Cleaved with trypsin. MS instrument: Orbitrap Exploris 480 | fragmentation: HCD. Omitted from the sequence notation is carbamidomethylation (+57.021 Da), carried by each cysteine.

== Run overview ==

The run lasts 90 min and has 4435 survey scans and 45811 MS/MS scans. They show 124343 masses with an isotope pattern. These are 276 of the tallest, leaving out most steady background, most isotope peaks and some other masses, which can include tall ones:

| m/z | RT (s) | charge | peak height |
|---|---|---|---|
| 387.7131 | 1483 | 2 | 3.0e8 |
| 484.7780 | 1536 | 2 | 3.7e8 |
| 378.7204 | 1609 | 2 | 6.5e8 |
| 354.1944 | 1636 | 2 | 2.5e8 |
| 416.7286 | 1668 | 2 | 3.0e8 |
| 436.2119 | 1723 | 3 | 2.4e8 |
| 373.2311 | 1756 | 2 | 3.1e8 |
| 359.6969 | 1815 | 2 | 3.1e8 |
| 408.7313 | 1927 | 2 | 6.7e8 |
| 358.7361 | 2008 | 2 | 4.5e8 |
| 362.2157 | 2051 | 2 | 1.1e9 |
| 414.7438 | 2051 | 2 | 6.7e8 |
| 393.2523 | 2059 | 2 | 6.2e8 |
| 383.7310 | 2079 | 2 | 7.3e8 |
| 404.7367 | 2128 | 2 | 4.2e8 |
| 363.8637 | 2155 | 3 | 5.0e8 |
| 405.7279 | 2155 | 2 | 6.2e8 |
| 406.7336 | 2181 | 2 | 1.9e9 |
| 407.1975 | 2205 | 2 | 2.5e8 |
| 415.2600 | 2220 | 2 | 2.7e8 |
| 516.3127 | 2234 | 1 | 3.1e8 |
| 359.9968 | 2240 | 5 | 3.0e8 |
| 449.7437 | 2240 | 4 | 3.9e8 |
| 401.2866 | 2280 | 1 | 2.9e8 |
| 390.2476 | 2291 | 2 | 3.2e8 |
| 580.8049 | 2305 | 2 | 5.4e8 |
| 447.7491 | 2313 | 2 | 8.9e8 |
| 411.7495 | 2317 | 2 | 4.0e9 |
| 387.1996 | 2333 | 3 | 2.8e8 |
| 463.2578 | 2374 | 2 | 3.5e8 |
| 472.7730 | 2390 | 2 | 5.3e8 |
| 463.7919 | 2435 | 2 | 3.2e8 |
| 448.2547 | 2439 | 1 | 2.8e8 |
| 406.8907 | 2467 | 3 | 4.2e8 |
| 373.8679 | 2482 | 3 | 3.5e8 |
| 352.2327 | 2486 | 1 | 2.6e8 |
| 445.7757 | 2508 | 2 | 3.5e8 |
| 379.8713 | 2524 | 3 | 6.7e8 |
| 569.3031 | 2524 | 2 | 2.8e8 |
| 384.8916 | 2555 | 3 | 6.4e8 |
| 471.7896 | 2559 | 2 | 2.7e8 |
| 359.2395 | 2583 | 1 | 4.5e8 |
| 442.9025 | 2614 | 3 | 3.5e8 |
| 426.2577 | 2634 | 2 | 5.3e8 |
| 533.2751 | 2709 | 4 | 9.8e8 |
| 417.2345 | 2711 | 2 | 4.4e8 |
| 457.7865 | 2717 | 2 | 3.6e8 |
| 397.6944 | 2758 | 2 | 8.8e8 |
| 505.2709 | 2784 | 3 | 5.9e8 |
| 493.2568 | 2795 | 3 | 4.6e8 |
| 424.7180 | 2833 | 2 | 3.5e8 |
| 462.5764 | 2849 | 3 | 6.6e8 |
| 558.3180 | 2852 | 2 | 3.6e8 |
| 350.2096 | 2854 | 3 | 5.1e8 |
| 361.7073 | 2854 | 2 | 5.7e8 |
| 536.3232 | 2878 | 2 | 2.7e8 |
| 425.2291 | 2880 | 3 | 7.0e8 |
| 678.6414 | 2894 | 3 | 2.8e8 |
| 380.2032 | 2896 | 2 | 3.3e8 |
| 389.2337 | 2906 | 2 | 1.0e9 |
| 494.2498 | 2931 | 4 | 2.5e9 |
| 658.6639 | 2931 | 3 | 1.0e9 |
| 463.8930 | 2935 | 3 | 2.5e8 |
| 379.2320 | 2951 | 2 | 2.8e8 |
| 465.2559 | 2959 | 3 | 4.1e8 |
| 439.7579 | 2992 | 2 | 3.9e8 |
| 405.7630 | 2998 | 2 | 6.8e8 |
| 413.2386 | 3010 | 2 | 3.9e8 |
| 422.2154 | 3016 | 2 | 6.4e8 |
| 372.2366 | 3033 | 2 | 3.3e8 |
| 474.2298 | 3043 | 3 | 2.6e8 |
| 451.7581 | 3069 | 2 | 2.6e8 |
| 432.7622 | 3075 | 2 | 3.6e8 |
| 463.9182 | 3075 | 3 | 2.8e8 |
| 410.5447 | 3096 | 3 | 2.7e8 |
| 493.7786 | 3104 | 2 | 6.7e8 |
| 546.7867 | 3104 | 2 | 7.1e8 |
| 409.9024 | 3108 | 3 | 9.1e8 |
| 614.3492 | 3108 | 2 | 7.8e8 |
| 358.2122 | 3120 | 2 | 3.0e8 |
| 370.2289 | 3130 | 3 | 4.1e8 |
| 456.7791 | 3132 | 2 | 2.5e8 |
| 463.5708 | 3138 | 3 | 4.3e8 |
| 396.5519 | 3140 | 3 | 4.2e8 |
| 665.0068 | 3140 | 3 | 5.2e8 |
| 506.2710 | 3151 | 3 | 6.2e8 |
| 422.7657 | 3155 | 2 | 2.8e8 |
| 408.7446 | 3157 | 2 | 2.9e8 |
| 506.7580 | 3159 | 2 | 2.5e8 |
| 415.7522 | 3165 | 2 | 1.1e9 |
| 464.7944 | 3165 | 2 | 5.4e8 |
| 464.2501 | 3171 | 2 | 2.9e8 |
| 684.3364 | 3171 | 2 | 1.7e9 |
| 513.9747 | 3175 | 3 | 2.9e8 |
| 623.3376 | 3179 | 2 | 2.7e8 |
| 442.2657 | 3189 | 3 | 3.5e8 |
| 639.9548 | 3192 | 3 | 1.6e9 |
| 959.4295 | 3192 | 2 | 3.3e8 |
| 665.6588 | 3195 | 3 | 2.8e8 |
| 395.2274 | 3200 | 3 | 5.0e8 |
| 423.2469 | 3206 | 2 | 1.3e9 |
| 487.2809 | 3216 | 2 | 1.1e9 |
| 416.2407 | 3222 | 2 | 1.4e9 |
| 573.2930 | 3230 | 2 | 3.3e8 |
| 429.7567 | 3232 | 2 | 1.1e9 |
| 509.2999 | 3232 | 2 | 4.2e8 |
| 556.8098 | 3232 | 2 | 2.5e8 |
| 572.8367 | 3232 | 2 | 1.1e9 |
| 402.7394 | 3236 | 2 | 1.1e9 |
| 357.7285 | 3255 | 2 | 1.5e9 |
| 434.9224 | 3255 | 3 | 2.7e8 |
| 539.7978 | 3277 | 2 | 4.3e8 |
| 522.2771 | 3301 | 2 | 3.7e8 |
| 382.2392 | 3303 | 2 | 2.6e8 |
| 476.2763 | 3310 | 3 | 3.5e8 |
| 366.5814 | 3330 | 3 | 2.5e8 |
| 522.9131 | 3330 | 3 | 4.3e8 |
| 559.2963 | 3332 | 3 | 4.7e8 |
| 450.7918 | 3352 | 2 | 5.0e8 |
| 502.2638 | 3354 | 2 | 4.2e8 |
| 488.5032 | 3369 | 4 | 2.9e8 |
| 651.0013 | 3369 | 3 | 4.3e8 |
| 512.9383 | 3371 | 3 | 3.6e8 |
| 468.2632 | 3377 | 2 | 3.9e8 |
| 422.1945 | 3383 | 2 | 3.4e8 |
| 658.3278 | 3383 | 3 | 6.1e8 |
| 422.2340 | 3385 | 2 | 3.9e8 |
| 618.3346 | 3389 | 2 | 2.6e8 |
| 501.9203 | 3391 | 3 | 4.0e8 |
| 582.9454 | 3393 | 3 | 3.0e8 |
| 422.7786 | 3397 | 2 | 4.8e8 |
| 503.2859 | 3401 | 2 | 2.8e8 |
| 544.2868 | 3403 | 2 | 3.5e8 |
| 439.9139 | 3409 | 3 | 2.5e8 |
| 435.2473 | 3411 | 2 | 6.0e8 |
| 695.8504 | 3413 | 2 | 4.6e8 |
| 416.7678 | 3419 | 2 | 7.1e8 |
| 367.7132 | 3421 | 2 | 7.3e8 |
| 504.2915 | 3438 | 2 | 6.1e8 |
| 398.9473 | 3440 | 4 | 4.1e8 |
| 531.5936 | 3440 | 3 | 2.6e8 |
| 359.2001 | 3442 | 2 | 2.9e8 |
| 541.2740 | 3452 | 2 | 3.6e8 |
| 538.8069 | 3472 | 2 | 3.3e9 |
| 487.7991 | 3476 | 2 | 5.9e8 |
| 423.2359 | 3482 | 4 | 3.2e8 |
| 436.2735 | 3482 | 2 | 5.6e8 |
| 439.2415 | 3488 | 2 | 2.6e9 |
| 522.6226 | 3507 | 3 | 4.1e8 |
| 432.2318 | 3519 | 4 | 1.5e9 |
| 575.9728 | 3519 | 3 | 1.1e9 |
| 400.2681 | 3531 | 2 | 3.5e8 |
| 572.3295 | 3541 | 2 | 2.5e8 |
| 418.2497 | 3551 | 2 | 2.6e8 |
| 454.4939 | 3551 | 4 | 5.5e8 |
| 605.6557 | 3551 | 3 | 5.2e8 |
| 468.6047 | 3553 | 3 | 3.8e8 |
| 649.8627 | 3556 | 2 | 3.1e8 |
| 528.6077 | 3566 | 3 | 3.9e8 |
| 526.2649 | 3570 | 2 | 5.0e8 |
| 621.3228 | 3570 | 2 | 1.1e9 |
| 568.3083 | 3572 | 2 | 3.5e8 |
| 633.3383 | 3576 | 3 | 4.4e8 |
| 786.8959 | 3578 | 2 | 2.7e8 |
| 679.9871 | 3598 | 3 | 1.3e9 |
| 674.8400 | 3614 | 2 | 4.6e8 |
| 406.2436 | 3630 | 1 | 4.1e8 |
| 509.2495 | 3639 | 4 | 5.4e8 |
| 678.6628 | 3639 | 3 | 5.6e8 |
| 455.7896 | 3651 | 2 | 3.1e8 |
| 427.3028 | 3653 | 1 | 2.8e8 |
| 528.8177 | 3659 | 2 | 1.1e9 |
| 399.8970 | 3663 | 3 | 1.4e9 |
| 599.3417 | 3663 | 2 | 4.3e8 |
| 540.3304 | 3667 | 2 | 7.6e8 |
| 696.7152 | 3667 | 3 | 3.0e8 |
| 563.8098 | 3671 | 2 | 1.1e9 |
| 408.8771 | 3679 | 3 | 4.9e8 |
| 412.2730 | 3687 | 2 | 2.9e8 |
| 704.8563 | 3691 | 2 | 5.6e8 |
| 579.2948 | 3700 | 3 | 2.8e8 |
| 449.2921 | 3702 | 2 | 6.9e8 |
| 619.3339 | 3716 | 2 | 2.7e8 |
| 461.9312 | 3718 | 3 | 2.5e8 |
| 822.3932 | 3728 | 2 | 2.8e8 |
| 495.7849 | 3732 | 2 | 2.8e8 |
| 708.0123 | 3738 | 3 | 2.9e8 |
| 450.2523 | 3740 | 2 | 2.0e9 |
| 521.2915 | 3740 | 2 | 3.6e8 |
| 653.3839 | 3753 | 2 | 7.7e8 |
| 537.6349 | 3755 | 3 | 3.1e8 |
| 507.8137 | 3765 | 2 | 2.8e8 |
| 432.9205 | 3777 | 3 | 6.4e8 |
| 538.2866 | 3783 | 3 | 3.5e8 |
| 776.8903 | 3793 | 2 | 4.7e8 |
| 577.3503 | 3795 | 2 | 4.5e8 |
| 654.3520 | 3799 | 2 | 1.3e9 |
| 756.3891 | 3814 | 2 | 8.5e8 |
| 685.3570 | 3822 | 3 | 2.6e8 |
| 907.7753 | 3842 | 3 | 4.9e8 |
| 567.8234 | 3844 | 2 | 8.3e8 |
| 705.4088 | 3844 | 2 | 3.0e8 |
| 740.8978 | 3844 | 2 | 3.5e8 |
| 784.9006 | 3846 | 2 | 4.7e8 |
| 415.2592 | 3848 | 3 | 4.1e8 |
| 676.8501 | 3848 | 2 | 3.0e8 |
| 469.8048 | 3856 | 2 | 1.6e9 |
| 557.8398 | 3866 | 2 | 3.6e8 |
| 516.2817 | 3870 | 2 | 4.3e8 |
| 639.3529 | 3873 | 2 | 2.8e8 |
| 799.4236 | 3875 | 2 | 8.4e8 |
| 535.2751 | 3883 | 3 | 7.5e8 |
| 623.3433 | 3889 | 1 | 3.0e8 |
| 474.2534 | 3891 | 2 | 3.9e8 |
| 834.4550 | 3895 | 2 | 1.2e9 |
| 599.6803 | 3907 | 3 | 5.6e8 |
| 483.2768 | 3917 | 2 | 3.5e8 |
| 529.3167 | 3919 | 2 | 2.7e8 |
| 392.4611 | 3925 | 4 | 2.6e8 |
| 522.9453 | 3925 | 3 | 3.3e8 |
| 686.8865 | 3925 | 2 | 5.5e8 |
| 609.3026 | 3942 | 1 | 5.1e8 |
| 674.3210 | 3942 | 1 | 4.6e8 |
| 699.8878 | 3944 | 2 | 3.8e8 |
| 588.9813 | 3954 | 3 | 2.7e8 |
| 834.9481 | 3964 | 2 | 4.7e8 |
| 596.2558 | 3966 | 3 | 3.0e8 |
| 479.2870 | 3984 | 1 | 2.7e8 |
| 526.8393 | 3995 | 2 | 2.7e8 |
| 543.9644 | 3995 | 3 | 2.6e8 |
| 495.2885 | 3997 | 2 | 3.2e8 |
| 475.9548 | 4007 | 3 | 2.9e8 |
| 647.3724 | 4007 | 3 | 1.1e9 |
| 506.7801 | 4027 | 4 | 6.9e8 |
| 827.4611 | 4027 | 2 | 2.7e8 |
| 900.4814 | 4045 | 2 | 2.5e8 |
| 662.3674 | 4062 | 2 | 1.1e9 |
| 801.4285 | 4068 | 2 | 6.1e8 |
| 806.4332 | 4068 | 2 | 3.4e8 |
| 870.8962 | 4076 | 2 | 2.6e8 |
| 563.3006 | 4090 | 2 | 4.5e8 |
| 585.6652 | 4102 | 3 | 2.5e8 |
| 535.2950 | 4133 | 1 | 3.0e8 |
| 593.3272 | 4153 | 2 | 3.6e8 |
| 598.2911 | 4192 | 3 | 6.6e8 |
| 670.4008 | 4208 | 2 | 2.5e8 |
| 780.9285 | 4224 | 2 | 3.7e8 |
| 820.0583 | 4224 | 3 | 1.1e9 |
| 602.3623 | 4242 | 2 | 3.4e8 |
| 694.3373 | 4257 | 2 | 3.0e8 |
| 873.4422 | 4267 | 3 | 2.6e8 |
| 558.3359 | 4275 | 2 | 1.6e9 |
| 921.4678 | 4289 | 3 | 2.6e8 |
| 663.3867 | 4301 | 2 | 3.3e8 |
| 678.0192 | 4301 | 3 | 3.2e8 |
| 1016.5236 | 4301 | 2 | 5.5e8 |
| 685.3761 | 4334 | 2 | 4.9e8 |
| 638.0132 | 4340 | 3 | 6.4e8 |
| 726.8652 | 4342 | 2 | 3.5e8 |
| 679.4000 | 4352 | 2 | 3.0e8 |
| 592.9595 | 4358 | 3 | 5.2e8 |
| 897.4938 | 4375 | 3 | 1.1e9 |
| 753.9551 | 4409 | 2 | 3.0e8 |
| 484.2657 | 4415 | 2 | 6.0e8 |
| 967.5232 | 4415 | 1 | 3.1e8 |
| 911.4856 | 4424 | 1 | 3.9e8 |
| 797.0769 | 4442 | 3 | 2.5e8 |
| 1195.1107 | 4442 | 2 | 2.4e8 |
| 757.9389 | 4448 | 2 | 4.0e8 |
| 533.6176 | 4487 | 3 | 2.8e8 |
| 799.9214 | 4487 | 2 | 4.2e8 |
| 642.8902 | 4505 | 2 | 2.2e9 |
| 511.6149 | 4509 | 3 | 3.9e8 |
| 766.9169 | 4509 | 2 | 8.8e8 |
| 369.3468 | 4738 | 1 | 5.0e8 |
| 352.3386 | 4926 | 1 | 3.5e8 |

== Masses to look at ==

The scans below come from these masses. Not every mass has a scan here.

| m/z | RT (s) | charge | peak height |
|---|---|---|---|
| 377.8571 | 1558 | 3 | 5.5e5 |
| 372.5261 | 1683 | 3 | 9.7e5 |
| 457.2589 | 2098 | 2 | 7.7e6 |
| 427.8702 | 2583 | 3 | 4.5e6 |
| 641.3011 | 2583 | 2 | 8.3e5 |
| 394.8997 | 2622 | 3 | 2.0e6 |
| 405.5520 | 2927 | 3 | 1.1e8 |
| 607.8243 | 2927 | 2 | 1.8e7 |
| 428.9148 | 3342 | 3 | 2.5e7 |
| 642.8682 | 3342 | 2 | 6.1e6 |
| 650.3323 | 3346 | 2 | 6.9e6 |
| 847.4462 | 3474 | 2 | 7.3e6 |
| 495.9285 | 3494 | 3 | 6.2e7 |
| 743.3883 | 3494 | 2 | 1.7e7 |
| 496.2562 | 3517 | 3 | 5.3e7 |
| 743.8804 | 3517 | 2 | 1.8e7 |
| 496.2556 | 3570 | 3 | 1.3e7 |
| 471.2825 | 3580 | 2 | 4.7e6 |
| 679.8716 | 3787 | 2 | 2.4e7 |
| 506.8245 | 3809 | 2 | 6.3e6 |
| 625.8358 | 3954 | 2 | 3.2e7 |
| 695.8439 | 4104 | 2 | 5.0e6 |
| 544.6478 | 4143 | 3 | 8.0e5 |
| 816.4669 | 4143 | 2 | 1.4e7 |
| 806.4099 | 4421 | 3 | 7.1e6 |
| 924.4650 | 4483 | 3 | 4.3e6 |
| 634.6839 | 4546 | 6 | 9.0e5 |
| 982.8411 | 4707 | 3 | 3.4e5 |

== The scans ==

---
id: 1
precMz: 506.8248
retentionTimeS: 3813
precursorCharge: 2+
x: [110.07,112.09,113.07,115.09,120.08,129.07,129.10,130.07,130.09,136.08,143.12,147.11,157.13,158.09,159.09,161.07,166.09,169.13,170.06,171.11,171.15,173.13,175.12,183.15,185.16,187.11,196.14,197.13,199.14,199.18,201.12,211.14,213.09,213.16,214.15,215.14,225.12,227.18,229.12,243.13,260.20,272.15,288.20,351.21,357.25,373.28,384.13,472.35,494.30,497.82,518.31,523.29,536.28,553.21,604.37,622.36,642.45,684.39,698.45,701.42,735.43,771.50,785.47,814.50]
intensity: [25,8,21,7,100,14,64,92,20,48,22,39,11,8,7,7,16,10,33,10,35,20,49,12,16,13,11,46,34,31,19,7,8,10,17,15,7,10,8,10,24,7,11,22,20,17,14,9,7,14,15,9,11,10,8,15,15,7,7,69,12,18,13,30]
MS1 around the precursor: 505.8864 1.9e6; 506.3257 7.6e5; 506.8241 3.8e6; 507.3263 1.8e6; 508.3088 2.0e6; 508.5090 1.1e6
What it could be:
1. QIEGLVLLK: 95%
Peak identities: y1-H2O at 129.10 | y1 at 147.11 | y2 at 260.20 | y1-NH3 at 130.09 | y7 at 771.50 | y3 at 373.28 | a2 at 214.15 | b6-H2O at 622.36 | y6 at 642.45 | parent-H2O^2 at 497.82 | b7-H2O at 735.43 | y4 at 472.35 | b5-H2O at 523.29 | b2-NH3 at 225.12

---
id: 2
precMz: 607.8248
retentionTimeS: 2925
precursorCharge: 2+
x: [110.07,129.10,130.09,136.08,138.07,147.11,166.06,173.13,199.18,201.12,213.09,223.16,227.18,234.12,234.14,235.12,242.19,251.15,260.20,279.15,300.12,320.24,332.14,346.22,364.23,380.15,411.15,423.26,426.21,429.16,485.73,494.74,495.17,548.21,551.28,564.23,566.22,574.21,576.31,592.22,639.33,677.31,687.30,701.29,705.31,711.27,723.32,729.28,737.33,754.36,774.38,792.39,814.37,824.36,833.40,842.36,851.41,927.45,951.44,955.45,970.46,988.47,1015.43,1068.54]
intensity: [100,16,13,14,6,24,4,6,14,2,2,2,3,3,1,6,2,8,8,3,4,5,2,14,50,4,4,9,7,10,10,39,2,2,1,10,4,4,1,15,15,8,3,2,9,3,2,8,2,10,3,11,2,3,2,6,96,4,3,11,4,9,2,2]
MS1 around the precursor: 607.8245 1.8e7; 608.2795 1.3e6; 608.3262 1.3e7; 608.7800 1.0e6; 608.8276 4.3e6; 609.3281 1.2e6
What it could be:
1. LLHPDSEYLK: 99%
Peak identities: immonium H at 110.07 | y7 at 851.41 | b3 at 364.23 | y8^2 at 494.74 | y1 at 147.11 | y1-H2O at 129.10 | int PDSEY at 592.22 | y5 at 639.33 | immonium Y at 136.08 | b3-H2O at 346.22 | a2 at 199.18 | y1-NH3 at 130.09 | b8 at 955.45 | b7 at 792.39 | y6 at 754.36 | y8-H2O^2 at 485.73 | int PDSE at 429.16 | y3 at 423.26 | y8 at 988.47 | int PDSEYL at 705.31 | int LH at 251.15 | y2 at 260.20 | y7^2 at 426.21 | int HP at 235.12 | int SEY at 380.15 | y8-H2O at 970.46 | int PDS at 300.12 | a8 at 927.45 | b7-H2O at 774.38 | b2 at 227.18 | y7-H2O at 833.40 | int PD at 213.09 | int LH-CO at 223.16 | int DSEY at 495.17 | b9 at 1068.54 | y2-H2O at 242.19 | y6-NH3 at 737.33 | b5 at 576.31 | y9^2 at 551.28

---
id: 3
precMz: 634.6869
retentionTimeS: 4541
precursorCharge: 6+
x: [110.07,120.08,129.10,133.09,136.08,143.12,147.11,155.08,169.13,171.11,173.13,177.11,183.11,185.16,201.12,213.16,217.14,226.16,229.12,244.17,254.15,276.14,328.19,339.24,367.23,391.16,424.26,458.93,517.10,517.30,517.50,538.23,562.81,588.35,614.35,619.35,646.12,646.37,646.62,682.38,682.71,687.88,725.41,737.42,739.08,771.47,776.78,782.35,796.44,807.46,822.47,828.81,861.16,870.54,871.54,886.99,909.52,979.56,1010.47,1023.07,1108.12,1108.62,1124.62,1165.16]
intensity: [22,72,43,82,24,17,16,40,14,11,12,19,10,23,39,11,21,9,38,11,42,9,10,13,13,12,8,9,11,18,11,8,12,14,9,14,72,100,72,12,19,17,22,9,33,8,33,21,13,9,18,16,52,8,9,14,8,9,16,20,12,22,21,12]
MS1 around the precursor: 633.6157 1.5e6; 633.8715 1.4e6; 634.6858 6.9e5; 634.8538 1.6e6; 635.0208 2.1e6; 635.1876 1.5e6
What it could be:
1. IMDFGAFVEVIPGVLGLSGKEGLVHISQLAHGRVEK: 98%
Peak identities: immonium F at 120.08 | y25^3 at 861.16 | y1-H2O at 129.10 | int PGV at 254.15 | y22^3 at 776.78 | y21^3 at 739.08 | immonium H at 110.07 | y21^2 isotope at 1108.62 | y6 at 725.41 | y10 at 1124.62 | a2 at 217.14 | b7 at 782.35 | y19^2 at 1023.07 | y19^3 isotope at 682.71 | y15^2 at 822.47 | y12^2 at 687.88 | y24^3 at 828.81 | b9 at 1010.47 | y1 at 147.11 | y5 at 588.35 | y11^2 at 619.35 | y16^2 at 886.99 | y7 at 796.44 | int VIPG at 367.23 | y21^2 at 1108.12 | y19^3 at 682.38 | y10^2 at 562.81 | int DFGA at 391.16 | int VEV at 328.19 | y12^3 at 458.93 | y13^2 at 737.42 | int FGA at 276.14 | y18^2 at 979.56 | y8 at 909.52 | int PGVLG at 424.26

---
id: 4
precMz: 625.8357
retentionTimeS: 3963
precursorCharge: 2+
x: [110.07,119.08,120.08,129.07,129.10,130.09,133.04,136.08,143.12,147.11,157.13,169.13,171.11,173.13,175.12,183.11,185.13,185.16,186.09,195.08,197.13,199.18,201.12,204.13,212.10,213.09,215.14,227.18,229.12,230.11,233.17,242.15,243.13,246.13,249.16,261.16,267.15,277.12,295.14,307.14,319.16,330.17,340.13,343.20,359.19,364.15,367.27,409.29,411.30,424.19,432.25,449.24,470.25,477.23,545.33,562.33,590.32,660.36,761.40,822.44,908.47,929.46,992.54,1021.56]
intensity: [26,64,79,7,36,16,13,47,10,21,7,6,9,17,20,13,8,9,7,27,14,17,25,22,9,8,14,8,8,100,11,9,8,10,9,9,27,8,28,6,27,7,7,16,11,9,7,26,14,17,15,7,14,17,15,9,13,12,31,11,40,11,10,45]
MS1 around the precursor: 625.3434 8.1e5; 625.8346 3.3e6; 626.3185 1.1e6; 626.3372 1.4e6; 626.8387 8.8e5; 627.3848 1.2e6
What it could be:
1. TQLFTDLIDGK: 99%
Peak identities: b2 at 230.11 | immonium F at 120.08 | y9 at 1021.56 | y8 at 908.47 | y1-H2O at 129.10 | y7 at 761.40 | y3 at 319.16 | y2 at 204.13 | y1 at 147.11 | int LFTD at 477.23 | y1-NH3 at 130.09 | b3 at 343.20 | y4 at 432.25 | y5 at 545.33 | y6 at 660.36 | int FTD at 364.15 | b2-H2O at 212.10 | b2-NH3 at 213.09 | int TDL at 330.17

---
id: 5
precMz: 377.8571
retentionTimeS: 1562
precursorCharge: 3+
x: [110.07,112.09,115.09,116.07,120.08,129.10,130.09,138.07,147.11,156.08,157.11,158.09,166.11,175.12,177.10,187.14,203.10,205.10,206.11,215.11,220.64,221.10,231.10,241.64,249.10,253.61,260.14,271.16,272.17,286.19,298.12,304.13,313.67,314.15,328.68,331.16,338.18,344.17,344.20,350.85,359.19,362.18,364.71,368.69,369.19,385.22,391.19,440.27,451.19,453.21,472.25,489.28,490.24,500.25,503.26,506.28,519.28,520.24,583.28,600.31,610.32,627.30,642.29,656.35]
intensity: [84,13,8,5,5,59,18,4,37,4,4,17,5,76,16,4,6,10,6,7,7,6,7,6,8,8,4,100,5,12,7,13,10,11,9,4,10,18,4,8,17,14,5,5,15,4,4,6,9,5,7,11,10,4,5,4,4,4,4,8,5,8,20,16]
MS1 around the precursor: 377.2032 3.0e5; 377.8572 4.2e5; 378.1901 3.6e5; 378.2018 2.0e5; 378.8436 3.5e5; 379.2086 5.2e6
What it could be:
1. M[Oxidation]NTISEHKR: 85%
Peak identities: immonium H at 110.07 | y1 at 175.12 | y1-NH3 at 158.09 | y5 at 656.35 | immonium R-NH3 at 112.09 | y2-NH3 at 286.19 | y5^2 at 328.68 | y3^2 at 220.64 | y3 at 440.27 | y6^2 at 385.22 | y1-H2O at 157.11

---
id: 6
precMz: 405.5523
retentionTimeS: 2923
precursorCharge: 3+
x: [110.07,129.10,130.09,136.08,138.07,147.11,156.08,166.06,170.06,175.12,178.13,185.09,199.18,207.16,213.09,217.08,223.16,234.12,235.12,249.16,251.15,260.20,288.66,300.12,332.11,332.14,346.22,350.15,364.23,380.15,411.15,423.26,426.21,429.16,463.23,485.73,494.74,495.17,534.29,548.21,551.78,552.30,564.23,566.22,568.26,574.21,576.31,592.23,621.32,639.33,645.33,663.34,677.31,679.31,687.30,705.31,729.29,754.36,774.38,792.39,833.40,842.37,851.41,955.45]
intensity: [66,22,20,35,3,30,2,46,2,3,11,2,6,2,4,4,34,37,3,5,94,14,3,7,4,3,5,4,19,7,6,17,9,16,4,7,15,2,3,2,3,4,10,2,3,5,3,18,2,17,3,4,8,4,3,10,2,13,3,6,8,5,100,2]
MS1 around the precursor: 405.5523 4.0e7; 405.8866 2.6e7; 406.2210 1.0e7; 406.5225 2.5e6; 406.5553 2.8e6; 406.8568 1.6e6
The same neutral mass as scan 2, in a different charge state and at about the same time. Recurring here: scan 2's y1, y2, y3, y5, y6, y7, y7^2 and y8^2.
What it could be:
1. LLHPDSEYLK: 99%
Peak identities: y7 at 851.41 | int LH at 251.15 | immonium H at 110.07 | immonium Y at 136.08 | int LH-CO at 223.16 | y1 at 147.11 | y1-H2O at 129.10 | y1-NH3 at 130.09 | b3 at 364.23 | int PDSEY at 592.23 | y5 at 639.33 | y3 at 423.26 | int PDSE at 429.16 | y8^2 at 494.74 | y2 at 260.20 | y6 at 754.36 | int PDSEYL at 705.31 | y7^2 at 426.21 | y7-H2O at 833.40 | int SEY at 380.15 | y8-H2O^2 at 485.73 | int PDS at 300.12 | b7 at 792.39 | a2 at 199.18 | b3-H2O at 346.22 | int LHPD at 463.23 | int PD at 213.09 | y4 at 552.30 | b6 at 663.34 | int SE at 217.08 | int HPD at 350.15 | int DSE at 332.11 | int HP at 235.12 | b5 at 576.31 | y4-H2O at 534.29 | b6-H2O at 645.33 | b5^2 at 288.66 | b7-H2O at 774.38 | int DSEY at 495.17 | y5-H2O at 621.32 | b8 at 955.45 | int PD-CO at 185.09

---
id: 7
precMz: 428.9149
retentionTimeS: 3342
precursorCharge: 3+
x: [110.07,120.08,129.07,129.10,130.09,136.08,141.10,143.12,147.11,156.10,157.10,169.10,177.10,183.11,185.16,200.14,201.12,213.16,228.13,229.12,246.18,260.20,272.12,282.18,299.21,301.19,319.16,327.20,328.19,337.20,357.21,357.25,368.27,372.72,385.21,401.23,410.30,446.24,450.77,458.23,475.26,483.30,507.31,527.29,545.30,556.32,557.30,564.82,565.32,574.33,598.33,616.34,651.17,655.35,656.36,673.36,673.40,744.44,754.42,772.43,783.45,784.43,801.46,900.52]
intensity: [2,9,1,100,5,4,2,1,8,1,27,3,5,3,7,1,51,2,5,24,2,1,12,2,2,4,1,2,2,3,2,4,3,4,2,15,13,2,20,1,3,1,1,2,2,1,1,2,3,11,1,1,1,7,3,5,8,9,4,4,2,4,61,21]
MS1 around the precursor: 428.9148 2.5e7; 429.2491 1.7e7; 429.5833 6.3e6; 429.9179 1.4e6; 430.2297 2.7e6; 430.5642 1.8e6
What it could be:
1. GVDIVGAVVRGDK: 99%
Peak identities: a2 at 129.10 | y8 at 801.46 | int DI-CO at 201.12 | b2 at 157.10 | int DI at 229.12 | y9 at 900.52 | y9^2 at 450.77 | y8^2 at 401.23 | b3 at 272.12 | y5 at 574.33 | y7 at 744.44 | y6 at 673.40 | y1 at 147.11 | int IV-CO at 185.16 | int VGA at 228.13 | y1-NH3 at 130.09 | y7^2 at 372.72 | y8-NH3 at 784.43 | y6^2 at 337.20 | y4 at 475.26 | y11^2 isotope at 565.32 | y11^2 at 564.82 | b4 at 385.21 | a4 at 357.21 | int IV at 213.16 | y8-H2O at 783.45 | int VGAV at 327.20 | int VDI at 328.19 | y10^2 at 507.31 | y3 at 319.16 | y5-NH3 at 557.30 | int GA at 129.07 | y5-H2O at 556.32 | y4-NH3 at 458.23

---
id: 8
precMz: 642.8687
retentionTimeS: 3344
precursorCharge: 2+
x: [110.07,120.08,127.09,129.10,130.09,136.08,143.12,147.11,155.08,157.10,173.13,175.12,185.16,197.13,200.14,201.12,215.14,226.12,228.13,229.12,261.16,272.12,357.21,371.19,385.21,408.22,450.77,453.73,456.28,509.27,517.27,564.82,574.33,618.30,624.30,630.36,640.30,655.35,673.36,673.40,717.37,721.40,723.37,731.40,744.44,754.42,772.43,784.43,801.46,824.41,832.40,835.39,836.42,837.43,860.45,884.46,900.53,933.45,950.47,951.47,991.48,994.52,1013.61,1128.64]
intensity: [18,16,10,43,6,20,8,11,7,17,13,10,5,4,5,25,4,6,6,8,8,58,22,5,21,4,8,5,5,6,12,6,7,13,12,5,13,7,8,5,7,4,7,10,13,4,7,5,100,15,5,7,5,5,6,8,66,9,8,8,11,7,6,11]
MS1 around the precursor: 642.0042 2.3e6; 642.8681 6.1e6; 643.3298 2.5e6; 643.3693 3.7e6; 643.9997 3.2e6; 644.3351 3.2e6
Same neutral mass as scan 7, at another charge and at about the same time. Recurring here: that scan's y1, y5, y6, y7, y8, y9, y9^2 and y11^2.
What it could be:
1. GVDIVGAVVRGDK: 99%
Peak identities: y8 at 801.46 | y9 at 900.53 | b3 at 272.12 | a2 at 129.10 | int DI-CO at 201.12 | a4 at 357.21 | b4 at 385.21 | b2 at 157.10 | y7 at 744.44 | y1 at 147.11 | y11 at 1128.64 | int DI at 229.12 | y9^2 at 450.77 | y5 at 574.33 | y1-NH3 at 130.09 | y10 at 1013.61 | int VGA at 228.13 | y11^2 at 564.82 | y8-NH3 at 784.43 | y6 at 673.40

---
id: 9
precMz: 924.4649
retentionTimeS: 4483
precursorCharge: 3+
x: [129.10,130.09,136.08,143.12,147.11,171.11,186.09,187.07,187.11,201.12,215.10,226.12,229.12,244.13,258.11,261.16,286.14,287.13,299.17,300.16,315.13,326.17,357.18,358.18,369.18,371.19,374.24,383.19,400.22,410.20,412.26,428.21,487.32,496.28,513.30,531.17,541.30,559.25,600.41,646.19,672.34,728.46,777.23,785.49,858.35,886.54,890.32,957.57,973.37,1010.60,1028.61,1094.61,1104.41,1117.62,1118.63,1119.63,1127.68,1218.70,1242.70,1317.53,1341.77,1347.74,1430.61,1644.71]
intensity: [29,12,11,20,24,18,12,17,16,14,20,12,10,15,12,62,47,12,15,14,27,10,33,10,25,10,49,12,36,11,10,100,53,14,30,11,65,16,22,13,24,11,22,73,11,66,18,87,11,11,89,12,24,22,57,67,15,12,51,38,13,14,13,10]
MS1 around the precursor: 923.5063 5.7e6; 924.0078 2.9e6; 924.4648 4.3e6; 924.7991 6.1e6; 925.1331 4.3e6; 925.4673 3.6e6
What it could be:
1. GLDAAIMDANDDDLVDVAATGQILLNK: 99%
Peak identities: b5 at 428.21 | y10 at 1028.61 | y9 at 957.57 | y7 at 785.49 | y8 at 886.54 | b6 at 541.30 | y2 at 261.16 | y4 at 487.32 | y12 at 1242.70 | y3 at 374.24 | b3 at 286.14 | b13 at 1317.53 | a5 at 400.22 | b4 at 357.18 | a6 at 513.30 | y1-H2O at 129.10 | y1 at 147.11 | b7 at 672.34 | y5 at 600.41 | int VD at 215.10 | a2 at 143.12 | b2 at 171.11 | int DA at 187.07 | int VD-CO at 187.11 | y2-NH3 at 244.13 | y11 at 1127.68 | int GQI at 299.17 | int LD-CO at 201.12 | int LDA at 300.16 | y13 at 1341.77 | b14 at 1430.61 | int AN at 186.09 | int DAA at 258.11 | int TGQ at 287.13 | y1-NH3 at 130.09 | y10-H2O at 1010.60 | b5-H2O at 410.20 | y6 at 728.46 | int LD at 229.12 | int LDAA at 371.19 | int GQIL at 412.26 | b16 at 1644.71

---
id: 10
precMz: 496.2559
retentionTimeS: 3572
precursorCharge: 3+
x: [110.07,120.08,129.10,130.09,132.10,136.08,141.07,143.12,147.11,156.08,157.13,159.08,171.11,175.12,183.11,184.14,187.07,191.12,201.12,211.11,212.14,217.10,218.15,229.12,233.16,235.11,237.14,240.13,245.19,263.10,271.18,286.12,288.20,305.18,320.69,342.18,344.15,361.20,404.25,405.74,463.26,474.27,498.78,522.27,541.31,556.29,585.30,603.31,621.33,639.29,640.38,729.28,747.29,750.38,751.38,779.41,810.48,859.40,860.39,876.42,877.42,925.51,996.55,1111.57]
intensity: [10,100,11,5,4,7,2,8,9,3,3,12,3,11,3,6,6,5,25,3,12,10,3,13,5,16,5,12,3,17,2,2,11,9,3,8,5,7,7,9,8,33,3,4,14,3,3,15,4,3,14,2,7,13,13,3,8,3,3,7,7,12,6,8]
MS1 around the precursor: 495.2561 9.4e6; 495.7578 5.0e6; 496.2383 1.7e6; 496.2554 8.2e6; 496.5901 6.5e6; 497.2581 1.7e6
What it could be:
1. FDIDAN[Deamidated]GIVHVSAK: 99%
Peak identities: immonium F at 120.08 | y2-NH3 at 201.12 | b2 at 263.10 | a2 at 235.11 | y5 at 541.31 | y6 at 640.38 | int DI at 229.12 | y9 at 925.51 | int SA at 159.08 | y1-H2O at 129.10 | immonium H at 110.07 | y1 at 147.11 | y3 at 305.18 | y8^2 at 405.74 | y9^2 at 463.26 | y11 at 1111.57 | y8 at 810.48 | int GI-CO at 143.12 | y4 at 404.25 | int DA at 187.07 | y10 at 996.55 | int DID at 344.15 | int VH at 237.14 | y1-NH3 at 130.09 | y11^2 at 556.29 | y2 at 218.15 | y10^2 at 498.78 | y6^2 at 320.69 | int GI at 171.11 | int SA-H2O at 141.07

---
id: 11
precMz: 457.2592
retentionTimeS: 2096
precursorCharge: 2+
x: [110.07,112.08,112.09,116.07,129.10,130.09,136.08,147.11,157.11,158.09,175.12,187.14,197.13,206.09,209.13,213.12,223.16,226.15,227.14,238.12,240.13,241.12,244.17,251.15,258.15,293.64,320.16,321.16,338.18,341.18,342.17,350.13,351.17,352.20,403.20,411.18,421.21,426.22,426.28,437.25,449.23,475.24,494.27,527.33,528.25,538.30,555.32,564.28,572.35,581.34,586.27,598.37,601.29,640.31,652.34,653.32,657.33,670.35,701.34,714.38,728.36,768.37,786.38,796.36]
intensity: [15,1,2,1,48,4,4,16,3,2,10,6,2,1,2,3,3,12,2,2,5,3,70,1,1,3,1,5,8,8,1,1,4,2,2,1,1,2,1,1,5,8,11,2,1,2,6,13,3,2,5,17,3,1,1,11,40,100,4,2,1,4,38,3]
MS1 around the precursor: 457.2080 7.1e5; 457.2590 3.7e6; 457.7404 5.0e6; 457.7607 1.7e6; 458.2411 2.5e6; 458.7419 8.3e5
What it could be:
1. RGLVEDPK: 98%
Peak identities: b6 at 670.35 | y2 at 244.17 | y1-H2O at 129.10 | y1 at 147.11 | y2-H2O at 226.15 | b6-NH3 at 653.32 | b5 at 555.32 | y1-NH3 at 130.09 | a5 at 527.33 | immonium R-NH3 at 112.09 | b5-NH3 at 538.30 | y2-NH3 at 227.14 | b4 at 426.28 | b6-H2O at 652.34 | y3-NH3 at 342.17

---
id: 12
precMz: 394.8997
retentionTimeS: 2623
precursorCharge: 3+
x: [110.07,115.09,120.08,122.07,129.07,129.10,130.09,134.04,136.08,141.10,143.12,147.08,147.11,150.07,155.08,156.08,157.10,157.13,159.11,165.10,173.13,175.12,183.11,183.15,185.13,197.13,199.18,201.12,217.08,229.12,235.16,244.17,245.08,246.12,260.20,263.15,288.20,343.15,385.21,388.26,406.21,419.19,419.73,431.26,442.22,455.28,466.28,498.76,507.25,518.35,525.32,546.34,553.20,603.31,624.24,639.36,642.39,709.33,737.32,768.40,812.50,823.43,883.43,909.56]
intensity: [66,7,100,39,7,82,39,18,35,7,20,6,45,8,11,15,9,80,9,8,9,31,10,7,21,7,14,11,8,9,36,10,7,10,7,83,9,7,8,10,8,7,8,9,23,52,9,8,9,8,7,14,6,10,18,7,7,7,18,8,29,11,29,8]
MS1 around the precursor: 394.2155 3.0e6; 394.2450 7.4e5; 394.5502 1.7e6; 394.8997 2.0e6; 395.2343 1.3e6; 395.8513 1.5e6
What it could be:
1. VSSPGIERPLK: 65%
2. VSSPGLERPLK: 35%
Peak identities (first sequence): y1-H2O at 129.10 | y8^2 at 455.28 | y1 at 147.11 | y1-NH3 at 130.09 | y7 at 812.50 | a2 at 159.11 | y8 at 909.56 | y2 at 260.20 | y5 at 642.39

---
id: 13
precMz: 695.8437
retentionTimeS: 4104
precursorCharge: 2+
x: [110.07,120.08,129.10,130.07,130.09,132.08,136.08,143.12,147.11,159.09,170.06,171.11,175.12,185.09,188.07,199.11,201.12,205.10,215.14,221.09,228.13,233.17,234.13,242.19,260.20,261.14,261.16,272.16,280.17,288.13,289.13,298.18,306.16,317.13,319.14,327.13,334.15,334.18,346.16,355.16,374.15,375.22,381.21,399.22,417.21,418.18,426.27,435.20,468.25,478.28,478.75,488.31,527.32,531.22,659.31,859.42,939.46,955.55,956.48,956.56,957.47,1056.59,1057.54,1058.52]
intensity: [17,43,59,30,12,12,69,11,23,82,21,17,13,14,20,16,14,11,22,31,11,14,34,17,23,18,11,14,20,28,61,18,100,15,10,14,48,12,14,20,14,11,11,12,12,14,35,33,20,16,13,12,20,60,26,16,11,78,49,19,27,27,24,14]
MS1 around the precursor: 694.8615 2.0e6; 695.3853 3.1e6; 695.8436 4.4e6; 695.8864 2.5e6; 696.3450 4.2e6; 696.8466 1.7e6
What it could be:
1. WFTPSLKPDNW: 99%
Peak identities: a2 at 306.16 | immonium W at 159.09 | y4 at 531.22 | y8 at 956.48 | b2 at 334.15 | immonium F at 120.08 | int PSLK at 426.27 | b3 at 435.20 | y5 at 659.31 | y9 at 1057.54 | int PSL-H2O at 280.17 | int PSL at 298.18 | y7 at 859.42 | int PDN at 327.13 | y8^2 at 478.75 | int TPSL at 399.22 | y1 at 205.10 | y8-NH3 at 939.46 | y2 at 319.14

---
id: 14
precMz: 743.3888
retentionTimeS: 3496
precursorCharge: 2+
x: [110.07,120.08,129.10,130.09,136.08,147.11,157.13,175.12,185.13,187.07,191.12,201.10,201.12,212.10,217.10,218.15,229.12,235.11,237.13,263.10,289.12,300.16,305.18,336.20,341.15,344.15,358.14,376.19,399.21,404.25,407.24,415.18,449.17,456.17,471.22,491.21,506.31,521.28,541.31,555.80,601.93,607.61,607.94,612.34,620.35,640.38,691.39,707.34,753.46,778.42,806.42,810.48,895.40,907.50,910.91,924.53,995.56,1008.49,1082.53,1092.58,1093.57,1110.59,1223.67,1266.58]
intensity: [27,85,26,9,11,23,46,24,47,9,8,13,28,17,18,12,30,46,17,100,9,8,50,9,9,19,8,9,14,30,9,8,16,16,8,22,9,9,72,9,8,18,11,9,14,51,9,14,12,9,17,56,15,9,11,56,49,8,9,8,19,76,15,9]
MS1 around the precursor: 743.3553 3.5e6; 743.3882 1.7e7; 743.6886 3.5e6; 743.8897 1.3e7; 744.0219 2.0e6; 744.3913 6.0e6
Against scan 10, the neutral mass is about 0.98 Da lighter. The peaks in common include scan 10's b2, y1, y2, y3, y4, y5, y6 and y8. Moved by the same mass, divided by the ion's charge: scan 10's y9 to 924.53, y10 to 995.56, y11 to 1110.59, y11^2 to 555.80.
What it could be:
1. FDIDANGIVHVSAK: 99%
Peak identities: b2 at 263.10 | immonium F at 120.08 | y11 at 1110.59 | y5 at 541.31 | y9 at 924.53 | y8 at 810.48 | y6 at 640.38 | y3 at 305.18 | y10 at 995.56 | a2 at 235.11 | int DI at 229.12 | y4 at 404.25 | y2-NH3 at 201.12 | immonium H at 110.07 | y1-H2O at 129.10 | y1 at 147.11 | b4 at 491.21 | int DID at 344.15 | y11-NH3 at 1093.57 | int VH at 237.13 | y12 at 1223.67 | y2 at 218.15 | y7 at 753.46 | y9-NH3 at 907.50 | y1-NH3 at 130.09 | int VHV at 336.20 | b10 at 1082.53 | b3 at 376.19 | int DA at 187.07 | int GIVH at 407.24 | y11^2 at 555.80 | y12^2 at 612.34 | int IDA at 300.16 | y11-H2O at 1092.58 | int DIDA at 415.18 | int DANG at 358.14

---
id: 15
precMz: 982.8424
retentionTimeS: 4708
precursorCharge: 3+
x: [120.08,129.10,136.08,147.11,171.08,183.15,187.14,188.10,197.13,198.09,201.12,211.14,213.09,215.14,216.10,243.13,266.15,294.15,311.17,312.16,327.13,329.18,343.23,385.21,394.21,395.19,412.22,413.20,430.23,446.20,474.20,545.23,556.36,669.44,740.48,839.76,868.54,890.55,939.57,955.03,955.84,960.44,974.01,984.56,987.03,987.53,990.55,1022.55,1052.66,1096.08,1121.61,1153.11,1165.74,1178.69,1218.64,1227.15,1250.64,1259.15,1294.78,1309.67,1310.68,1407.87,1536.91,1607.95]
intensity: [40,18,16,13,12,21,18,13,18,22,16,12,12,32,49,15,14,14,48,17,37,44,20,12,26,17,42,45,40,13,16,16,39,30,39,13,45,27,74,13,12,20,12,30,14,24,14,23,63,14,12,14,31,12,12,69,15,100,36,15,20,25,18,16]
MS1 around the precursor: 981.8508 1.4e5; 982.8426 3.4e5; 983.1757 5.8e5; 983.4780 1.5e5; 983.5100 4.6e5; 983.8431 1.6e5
What it could be:
1. QSLTPDNFASM[Oxidation]MAELEILAQALGRPVK: 60%
2. QSLTPDNFASMM[Oxidation]AELEILAQALGRPVK: 40%
Peak identities (first sequence): y23^2 at 1259.15 | y9 at 939.57 | y23-CH4SO^2 at 1227.15 | y10 at 1052.66 | b2 at 216.10 | b3-H2O at 311.17 | y8 at 868.54 | b4-NH3 at 413.20 | b3 at 329.18 | b4-H2O at 412.22 | b4 at 430.23 | immonium F at 120.08 | y7 at 740.48 | y5 at 556.36 | int PDN at 327.13 | y12 at 1294.78 | int LT at 215.14 | y11 at 1165.74 | y6 at 669.44 | y13 at 1407.87 | y18^2 isotope at 987.53 | y19^2 at 1022.55 | b2-H2O at 198.09 | y3 at 343.23 | int PV at 197.13 | y14 at 1536.91 | int LT-CO at 187.14 | y1-H2O at 129.10 | b3-NH3 at 312.16 | y15 at 1607.95 | int PDNFA at 545.23 | int SL at 201.12 | int PDNF at 474.20 | int EL at 243.13 | y23-NH3^2 at 1250.64 | y24^2 at 1309.67 | y19-CH4SO^2 at 990.55 | y18^2 at 987.03 | y21^2 at 1153.11 | y20^2 at 1096.08 | a2 at 188.10 | y1 at 147.11 | y18-CH4SO^2 at 955.03 | int PD at 213.09

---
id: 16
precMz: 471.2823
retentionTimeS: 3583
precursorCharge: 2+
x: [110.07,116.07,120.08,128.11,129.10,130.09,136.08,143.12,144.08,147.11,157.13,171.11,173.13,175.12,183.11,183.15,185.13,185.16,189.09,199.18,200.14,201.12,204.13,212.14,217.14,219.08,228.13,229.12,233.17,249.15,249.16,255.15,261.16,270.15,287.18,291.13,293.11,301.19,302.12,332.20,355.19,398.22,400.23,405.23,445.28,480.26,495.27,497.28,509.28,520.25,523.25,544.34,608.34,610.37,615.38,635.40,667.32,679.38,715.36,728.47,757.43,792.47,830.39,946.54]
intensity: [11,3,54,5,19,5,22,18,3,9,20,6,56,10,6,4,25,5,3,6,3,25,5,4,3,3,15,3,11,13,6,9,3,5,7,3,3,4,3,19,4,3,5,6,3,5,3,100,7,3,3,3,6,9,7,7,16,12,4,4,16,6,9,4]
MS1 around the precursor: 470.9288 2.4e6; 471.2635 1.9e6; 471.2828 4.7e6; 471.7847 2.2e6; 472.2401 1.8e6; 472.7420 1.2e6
What it could be:
1. ALFIPGAPR: 99%
Peak identities: y5 at 497.28 | immonium F at 120.08 | b2 at 185.13 | a2 at 157.13 | b3 at 332.20 | y7 at 757.43 | y5^2 at 249.15 | int LF-CO at 233.17 | y1 at 175.12 | y6 at 610.37 | y2-NH3 at 255.15 | y5-NH3 at 480.26 | y4 at 400.23 | int LF at 261.16 | b4 at 445.28

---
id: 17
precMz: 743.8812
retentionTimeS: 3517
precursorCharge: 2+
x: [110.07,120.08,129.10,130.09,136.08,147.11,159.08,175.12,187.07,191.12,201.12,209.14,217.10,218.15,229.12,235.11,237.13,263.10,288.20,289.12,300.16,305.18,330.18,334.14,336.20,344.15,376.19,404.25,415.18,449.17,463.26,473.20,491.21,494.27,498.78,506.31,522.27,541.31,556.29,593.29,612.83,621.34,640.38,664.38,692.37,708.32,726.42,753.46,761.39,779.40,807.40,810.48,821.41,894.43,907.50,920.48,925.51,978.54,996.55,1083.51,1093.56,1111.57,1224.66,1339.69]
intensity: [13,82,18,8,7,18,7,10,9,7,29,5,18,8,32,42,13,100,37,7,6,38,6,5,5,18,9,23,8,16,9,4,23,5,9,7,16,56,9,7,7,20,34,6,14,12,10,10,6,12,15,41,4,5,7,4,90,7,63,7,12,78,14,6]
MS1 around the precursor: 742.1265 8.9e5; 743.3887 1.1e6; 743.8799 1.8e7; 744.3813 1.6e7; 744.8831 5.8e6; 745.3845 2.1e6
Same neutral mass as scan 10, in a different charge state. The peaks in common include that scan's y6, y8, y9, y9^2, y10, y10^2, y11 and y11^2.
What it could be:
1. FDIDAN[Deamidated]GIVHVSAK: 99%
Peak identities: b2 at 263.10 | y9 at 925.51 | immonium F at 120.08 | y11 at 1111.57 | y10 at 996.55 | y5 at 541.31 | a2 at 235.11 | y8 at 810.48 | y3 at 305.18 | y6 at 640.38 | int DI at 229.12 | y2-NH3 at 201.12 | y4 at 404.25 | b4 at 491.21 | int DID at 344.15 | y1 at 147.11 | y1-H2O at 129.10 | y12 at 1224.66 | immonium H at 110.07 | int VH at 237.13 | y11-H2O at 1093.56 | y7 at 753.46 | y11^2 at 556.29 | y10^2 at 498.78 | y9^2 at 463.26 | b3 at 376.19 | int DA at 187.07 | y1-NH3 at 130.09 | y2 at 218.15 | int DIDA at 415.18 | int SA at 159.08 | y9-H2O at 907.50 | y10-H2O at 978.54 | b10 at 1083.51 | y12^2 at 612.83 | int IDA at 300.16 | y13 at 1339.69 | int VHV at 336.20 | int VH-CO at 209.14 | b4-H2O at 473.20

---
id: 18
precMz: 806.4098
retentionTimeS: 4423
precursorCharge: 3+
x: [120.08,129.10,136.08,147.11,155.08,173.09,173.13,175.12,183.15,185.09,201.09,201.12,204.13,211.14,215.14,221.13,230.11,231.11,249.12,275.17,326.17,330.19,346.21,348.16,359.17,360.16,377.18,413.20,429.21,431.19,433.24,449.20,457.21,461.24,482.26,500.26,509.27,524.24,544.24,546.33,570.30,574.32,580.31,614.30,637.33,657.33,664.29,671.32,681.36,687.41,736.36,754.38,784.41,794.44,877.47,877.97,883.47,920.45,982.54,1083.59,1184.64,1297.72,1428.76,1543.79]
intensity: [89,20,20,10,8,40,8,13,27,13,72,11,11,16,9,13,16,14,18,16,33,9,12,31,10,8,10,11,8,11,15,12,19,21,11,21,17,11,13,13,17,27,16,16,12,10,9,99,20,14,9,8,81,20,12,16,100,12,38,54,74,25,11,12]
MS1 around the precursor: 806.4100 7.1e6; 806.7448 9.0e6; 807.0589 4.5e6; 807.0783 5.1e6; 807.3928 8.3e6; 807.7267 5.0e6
What it could be:
1. AEFTQSPIDMLTTVVIGNSHTR: 99%
Peak identities: y8 at 883.47 | y6 at 671.32 | immonium F at 120.08 | y7 at 784.41 | y11 at 1184.64 | b2 at 201.09 | y10 at 1083.59 | a2 at 173.09 | y9 at 982.54 | int PID at 326.17 | b3 at 348.16 | int PI-CO at 183.15 | y12 at 1297.72 | y4 at 500.26 | int PIDM at 457.21 | int FT at 249.12 | int PIDML at 570.30 | int PI at 211.14 | y5 at 614.30 | y16^2 isotope at 877.97 | int TQ at 230.11 | int FT-H2O at 231.11 | int SP at 185.09 | y1 at 175.12 | int FT-CO at 221.13 | b4 at 449.20 | y14 at 1543.79 | y16^2 at 877.47 | b4-H2O at 431.19 | y13 at 1428.76 | int TV at 201.12 | int FTQ-H2O at 359.17 | int FTQ at 377.18 | int LT at 215.14 | b6 at 664.29 | int TV-CO at 173.13 | int IDM at 360.16

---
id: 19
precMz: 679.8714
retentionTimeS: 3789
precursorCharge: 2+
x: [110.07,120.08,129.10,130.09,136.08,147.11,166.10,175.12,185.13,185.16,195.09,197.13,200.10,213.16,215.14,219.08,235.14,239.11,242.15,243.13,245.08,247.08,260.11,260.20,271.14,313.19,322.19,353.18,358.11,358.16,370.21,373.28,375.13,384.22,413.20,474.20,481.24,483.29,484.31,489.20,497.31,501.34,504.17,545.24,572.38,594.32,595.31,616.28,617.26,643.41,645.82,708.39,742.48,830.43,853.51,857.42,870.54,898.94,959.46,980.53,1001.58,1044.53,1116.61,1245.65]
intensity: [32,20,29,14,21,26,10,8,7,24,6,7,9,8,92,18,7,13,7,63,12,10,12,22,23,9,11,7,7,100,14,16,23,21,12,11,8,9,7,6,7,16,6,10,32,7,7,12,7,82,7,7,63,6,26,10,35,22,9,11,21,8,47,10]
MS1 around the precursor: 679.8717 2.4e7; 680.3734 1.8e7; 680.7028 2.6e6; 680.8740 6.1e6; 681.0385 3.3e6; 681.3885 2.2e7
What it could be:
1. LEDMQVAAQILK: 99%
Peak identities: b3 at 358.16 | a2 at 215.14 | y6 at 643.41 | y7 at 742.48 | b2 at 243.13 | y10 at 1116.61 | y8 at 870.54 | y5 at 572.38 | y1-H2O at 129.10 | y8-NH3 at 853.51 | y1 at 147.11 | int AAQ at 271.14 | int DMQ at 375.13 | y2 at 260.20 | int AAQI at 384.22 | y9 at 1001.58 | int DM-CO at 219.08 | y4 at 501.34 | y3 at 373.28 | y1-NH3 at 130.09 | int QVAA at 370.21 | int ED at 245.08 | int MQ at 260.11 | int DMQV at 474.20 | int DM at 247.08 | y11 at 1245.65 | int AQI at 313.19 | int AQ at 200.10 | b5 at 617.26 | int QI at 242.15 | y4-NH3 at 484.31 | int EDMQ at 504.17 | b4 at 489.20

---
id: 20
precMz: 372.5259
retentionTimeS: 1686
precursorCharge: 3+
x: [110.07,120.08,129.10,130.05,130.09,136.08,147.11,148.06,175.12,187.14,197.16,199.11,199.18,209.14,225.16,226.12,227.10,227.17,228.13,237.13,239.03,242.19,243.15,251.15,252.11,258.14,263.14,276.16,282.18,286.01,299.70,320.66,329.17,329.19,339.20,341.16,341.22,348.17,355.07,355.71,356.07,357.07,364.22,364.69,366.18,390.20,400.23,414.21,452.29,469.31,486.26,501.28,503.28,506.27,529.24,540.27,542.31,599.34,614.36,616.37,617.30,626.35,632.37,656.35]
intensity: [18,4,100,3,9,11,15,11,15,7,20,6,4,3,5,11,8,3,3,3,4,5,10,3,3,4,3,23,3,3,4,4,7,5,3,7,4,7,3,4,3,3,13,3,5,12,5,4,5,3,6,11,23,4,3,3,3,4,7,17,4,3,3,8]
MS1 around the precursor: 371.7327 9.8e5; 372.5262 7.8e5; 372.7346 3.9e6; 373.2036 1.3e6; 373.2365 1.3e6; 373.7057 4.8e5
What it could be:
1. MNTISEHKR: 85%
Peak identities: y4-H2O^2 at 276.16 | immonium H at 110.07 | y1 at 175.12 | y5 at 656.35 | b5-H2O at 529.24

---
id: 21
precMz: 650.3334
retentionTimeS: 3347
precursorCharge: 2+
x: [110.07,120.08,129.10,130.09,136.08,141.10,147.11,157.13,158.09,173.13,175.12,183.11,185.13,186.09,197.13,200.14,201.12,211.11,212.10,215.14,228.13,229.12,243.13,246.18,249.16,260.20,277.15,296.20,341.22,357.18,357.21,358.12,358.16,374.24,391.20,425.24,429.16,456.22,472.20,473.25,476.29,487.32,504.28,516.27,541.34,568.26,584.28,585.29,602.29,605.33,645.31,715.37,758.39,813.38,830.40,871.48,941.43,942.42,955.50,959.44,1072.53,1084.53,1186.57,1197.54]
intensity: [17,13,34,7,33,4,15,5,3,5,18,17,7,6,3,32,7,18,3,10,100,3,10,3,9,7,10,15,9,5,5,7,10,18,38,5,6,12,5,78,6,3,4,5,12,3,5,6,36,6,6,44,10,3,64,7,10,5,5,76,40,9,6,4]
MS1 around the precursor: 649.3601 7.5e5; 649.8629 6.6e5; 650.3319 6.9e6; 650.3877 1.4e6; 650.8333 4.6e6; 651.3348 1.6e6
What it could be:
1. LNIEDIEPSNR: 99%
Peak identities: b2 at 228.13 | y4 at 473.25 | y8 at 959.44 | y7 at 830.40 | y6 at 715.37 | y9 at 1072.53 | y5 at 602.29 | a2 at 200.14 | y1 at 175.12 | b2-NH3 at 211.11 | y4-NH3 at 456.22 | y8-H2O at 941.43 | int IE-CO at 215.14 | int IED at 358.16 | int IE at 243.13 | b3 at 341.22 | int DI-CO at 201.12 | b5 at 585.29 | y10 at 1186.57 | y5-H2O at 584.28 | int NIE at 357.18 | y8-NH3 at 942.42 | int NIED at 472.20 | b5-NH3 at 568.26 | y7-NH3 at 813.38 | int DI at 229.12 | y1-NH3 at 158.09

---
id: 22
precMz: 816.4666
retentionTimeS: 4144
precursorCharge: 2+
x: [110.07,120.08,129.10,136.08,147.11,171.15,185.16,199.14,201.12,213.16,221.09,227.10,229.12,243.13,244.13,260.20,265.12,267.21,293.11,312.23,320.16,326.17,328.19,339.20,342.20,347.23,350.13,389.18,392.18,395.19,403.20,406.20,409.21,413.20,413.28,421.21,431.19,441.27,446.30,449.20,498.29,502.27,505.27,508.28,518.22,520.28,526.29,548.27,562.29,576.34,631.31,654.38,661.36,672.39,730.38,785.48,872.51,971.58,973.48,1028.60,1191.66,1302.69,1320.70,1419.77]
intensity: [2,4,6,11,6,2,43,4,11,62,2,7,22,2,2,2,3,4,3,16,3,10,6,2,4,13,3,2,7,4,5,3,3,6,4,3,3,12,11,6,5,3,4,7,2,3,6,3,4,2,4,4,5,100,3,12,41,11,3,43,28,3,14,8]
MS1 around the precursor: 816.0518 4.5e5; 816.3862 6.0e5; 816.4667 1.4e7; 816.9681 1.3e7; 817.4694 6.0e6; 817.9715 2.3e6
What it could be:
1. LVVEYGVSIPEVSLK: 99%
Peak identities: y6 at 672.39 | b2 at 213.16 | y10 at 1028.60 | a2 at 185.16 | y8 at 872.51 | y11 at 1191.66 | int VE at 229.12 | b3 at 312.23 | y12 at 1320.70 | y3 at 347.23 | b4 at 441.27 | y7 at 785.48 | y9 at 971.58 | y4 at 446.30 | immonium Y at 136.08 | int SI at 201.12 | int PEV at 326.17 | y13 at 1419.77 | int VEY at 392.18 | int PE at 227.10 | int VEYG at 449.20 | y1 at 147.11 | int PEVS at 413.20 | y1-H2O at 129.10 | int VVE at 328.19 | int PEVSL at 526.29 | b6 at 661.36 | a4 at 413.28 | int VV at 199.14 | y6-H2O at 654.38 | int EY-CO at 265.12 | int EYG at 350.13 | int EY at 293.11 | int YGV at 320.16 | y12-H2O at 1302.69 | y2 at 260.20 | int VV-CO at 171.15 | int YG at 221.09 | int GVS at 244.13

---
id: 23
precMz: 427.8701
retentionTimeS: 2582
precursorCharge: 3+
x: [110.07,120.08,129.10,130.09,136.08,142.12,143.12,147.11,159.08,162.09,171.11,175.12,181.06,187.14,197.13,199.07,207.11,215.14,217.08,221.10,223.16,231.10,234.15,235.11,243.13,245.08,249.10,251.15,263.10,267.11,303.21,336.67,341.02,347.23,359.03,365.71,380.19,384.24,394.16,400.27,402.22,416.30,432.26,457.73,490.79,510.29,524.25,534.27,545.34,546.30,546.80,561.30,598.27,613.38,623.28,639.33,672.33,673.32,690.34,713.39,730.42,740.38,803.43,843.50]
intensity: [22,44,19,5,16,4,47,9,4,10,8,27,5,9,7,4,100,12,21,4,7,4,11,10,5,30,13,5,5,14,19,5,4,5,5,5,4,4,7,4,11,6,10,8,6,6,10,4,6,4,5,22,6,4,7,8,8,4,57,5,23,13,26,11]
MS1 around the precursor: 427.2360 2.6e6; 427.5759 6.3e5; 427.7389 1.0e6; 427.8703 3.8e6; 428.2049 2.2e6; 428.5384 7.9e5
What it could be:
1. SFDEIEEEKR: 99%
Peak identities: a2 at 207.11 | y5 at 690.34 | immonium F at 120.08 | int DE at 245.08 | y1 at 175.12 | y6 at 803.43 | y4 at 561.30 | int DE-CO at 217.08 | y2 at 303.21 | int EI-CO at 215.14 | y6^2 at 402.22 | y3 at 432.26 | y8^2 at 524.25 | b2 at 235.11 | y5-H2O at 672.33 | y7-H2O^2 at 457.73 | y5-H2O^2 at 336.67 | int FD at 263.10 | int EI at 243.13

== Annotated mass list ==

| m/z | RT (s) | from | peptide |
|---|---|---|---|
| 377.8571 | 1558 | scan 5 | M[Oxidation]NTISEHKR |
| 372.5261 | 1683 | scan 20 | MNTISEHKR |
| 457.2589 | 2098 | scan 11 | RGLVEDPK |
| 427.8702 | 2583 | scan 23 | SFDEIEEEKR |
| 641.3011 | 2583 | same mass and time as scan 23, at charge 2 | SFDEIEEEKR |
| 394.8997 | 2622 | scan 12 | VSSPGIERPLK (I or L uncertain) |
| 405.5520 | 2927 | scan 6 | LLHPDSEYLK |
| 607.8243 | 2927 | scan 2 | LLHPDSEYLK |
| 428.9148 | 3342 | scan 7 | GVDIVGAVVRGDK |
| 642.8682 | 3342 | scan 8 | GVDIVGAVVRGDK |
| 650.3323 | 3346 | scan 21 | LNIEDIEPSNR |
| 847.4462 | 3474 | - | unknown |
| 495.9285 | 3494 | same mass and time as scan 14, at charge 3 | FDIDANGIVHVSAK |
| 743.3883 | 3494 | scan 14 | FDIDANGIVHVSAK |
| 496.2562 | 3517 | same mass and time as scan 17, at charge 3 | FDIDAN[Deamidated]GIVHVSAK |
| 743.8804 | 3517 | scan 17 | FDIDAN[Deamidated]GIVHVSAK |
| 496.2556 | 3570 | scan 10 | FDIDAN[Deamidated]GIVHVSAK |
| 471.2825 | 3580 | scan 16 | ALFIPGAPR |
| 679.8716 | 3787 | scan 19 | LEDMQVAAQILK |
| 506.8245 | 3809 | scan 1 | QIEGLVLLK |
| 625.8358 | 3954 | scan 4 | TQLFTDLIDGK |
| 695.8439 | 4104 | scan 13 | WFTPSLKPDNW |
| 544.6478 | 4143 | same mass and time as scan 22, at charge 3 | LVVEYGVSIPEVSLK |
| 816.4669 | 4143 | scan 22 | LVVEYGVSIPEVSLK |
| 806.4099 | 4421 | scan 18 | AEFTQSPIDMLTTVVIGNSHTR |
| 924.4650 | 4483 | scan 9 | GLDAAIMDANDDDLVDVAATGQILLNK |
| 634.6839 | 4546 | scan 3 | IMDFGAFVEVIPGVLGLSGKEGLVHISQLAHGRVEK |
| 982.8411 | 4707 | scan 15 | QSLTPDNFASM[Oxidation]MAELEILAQALGRPVK (site uncertain) |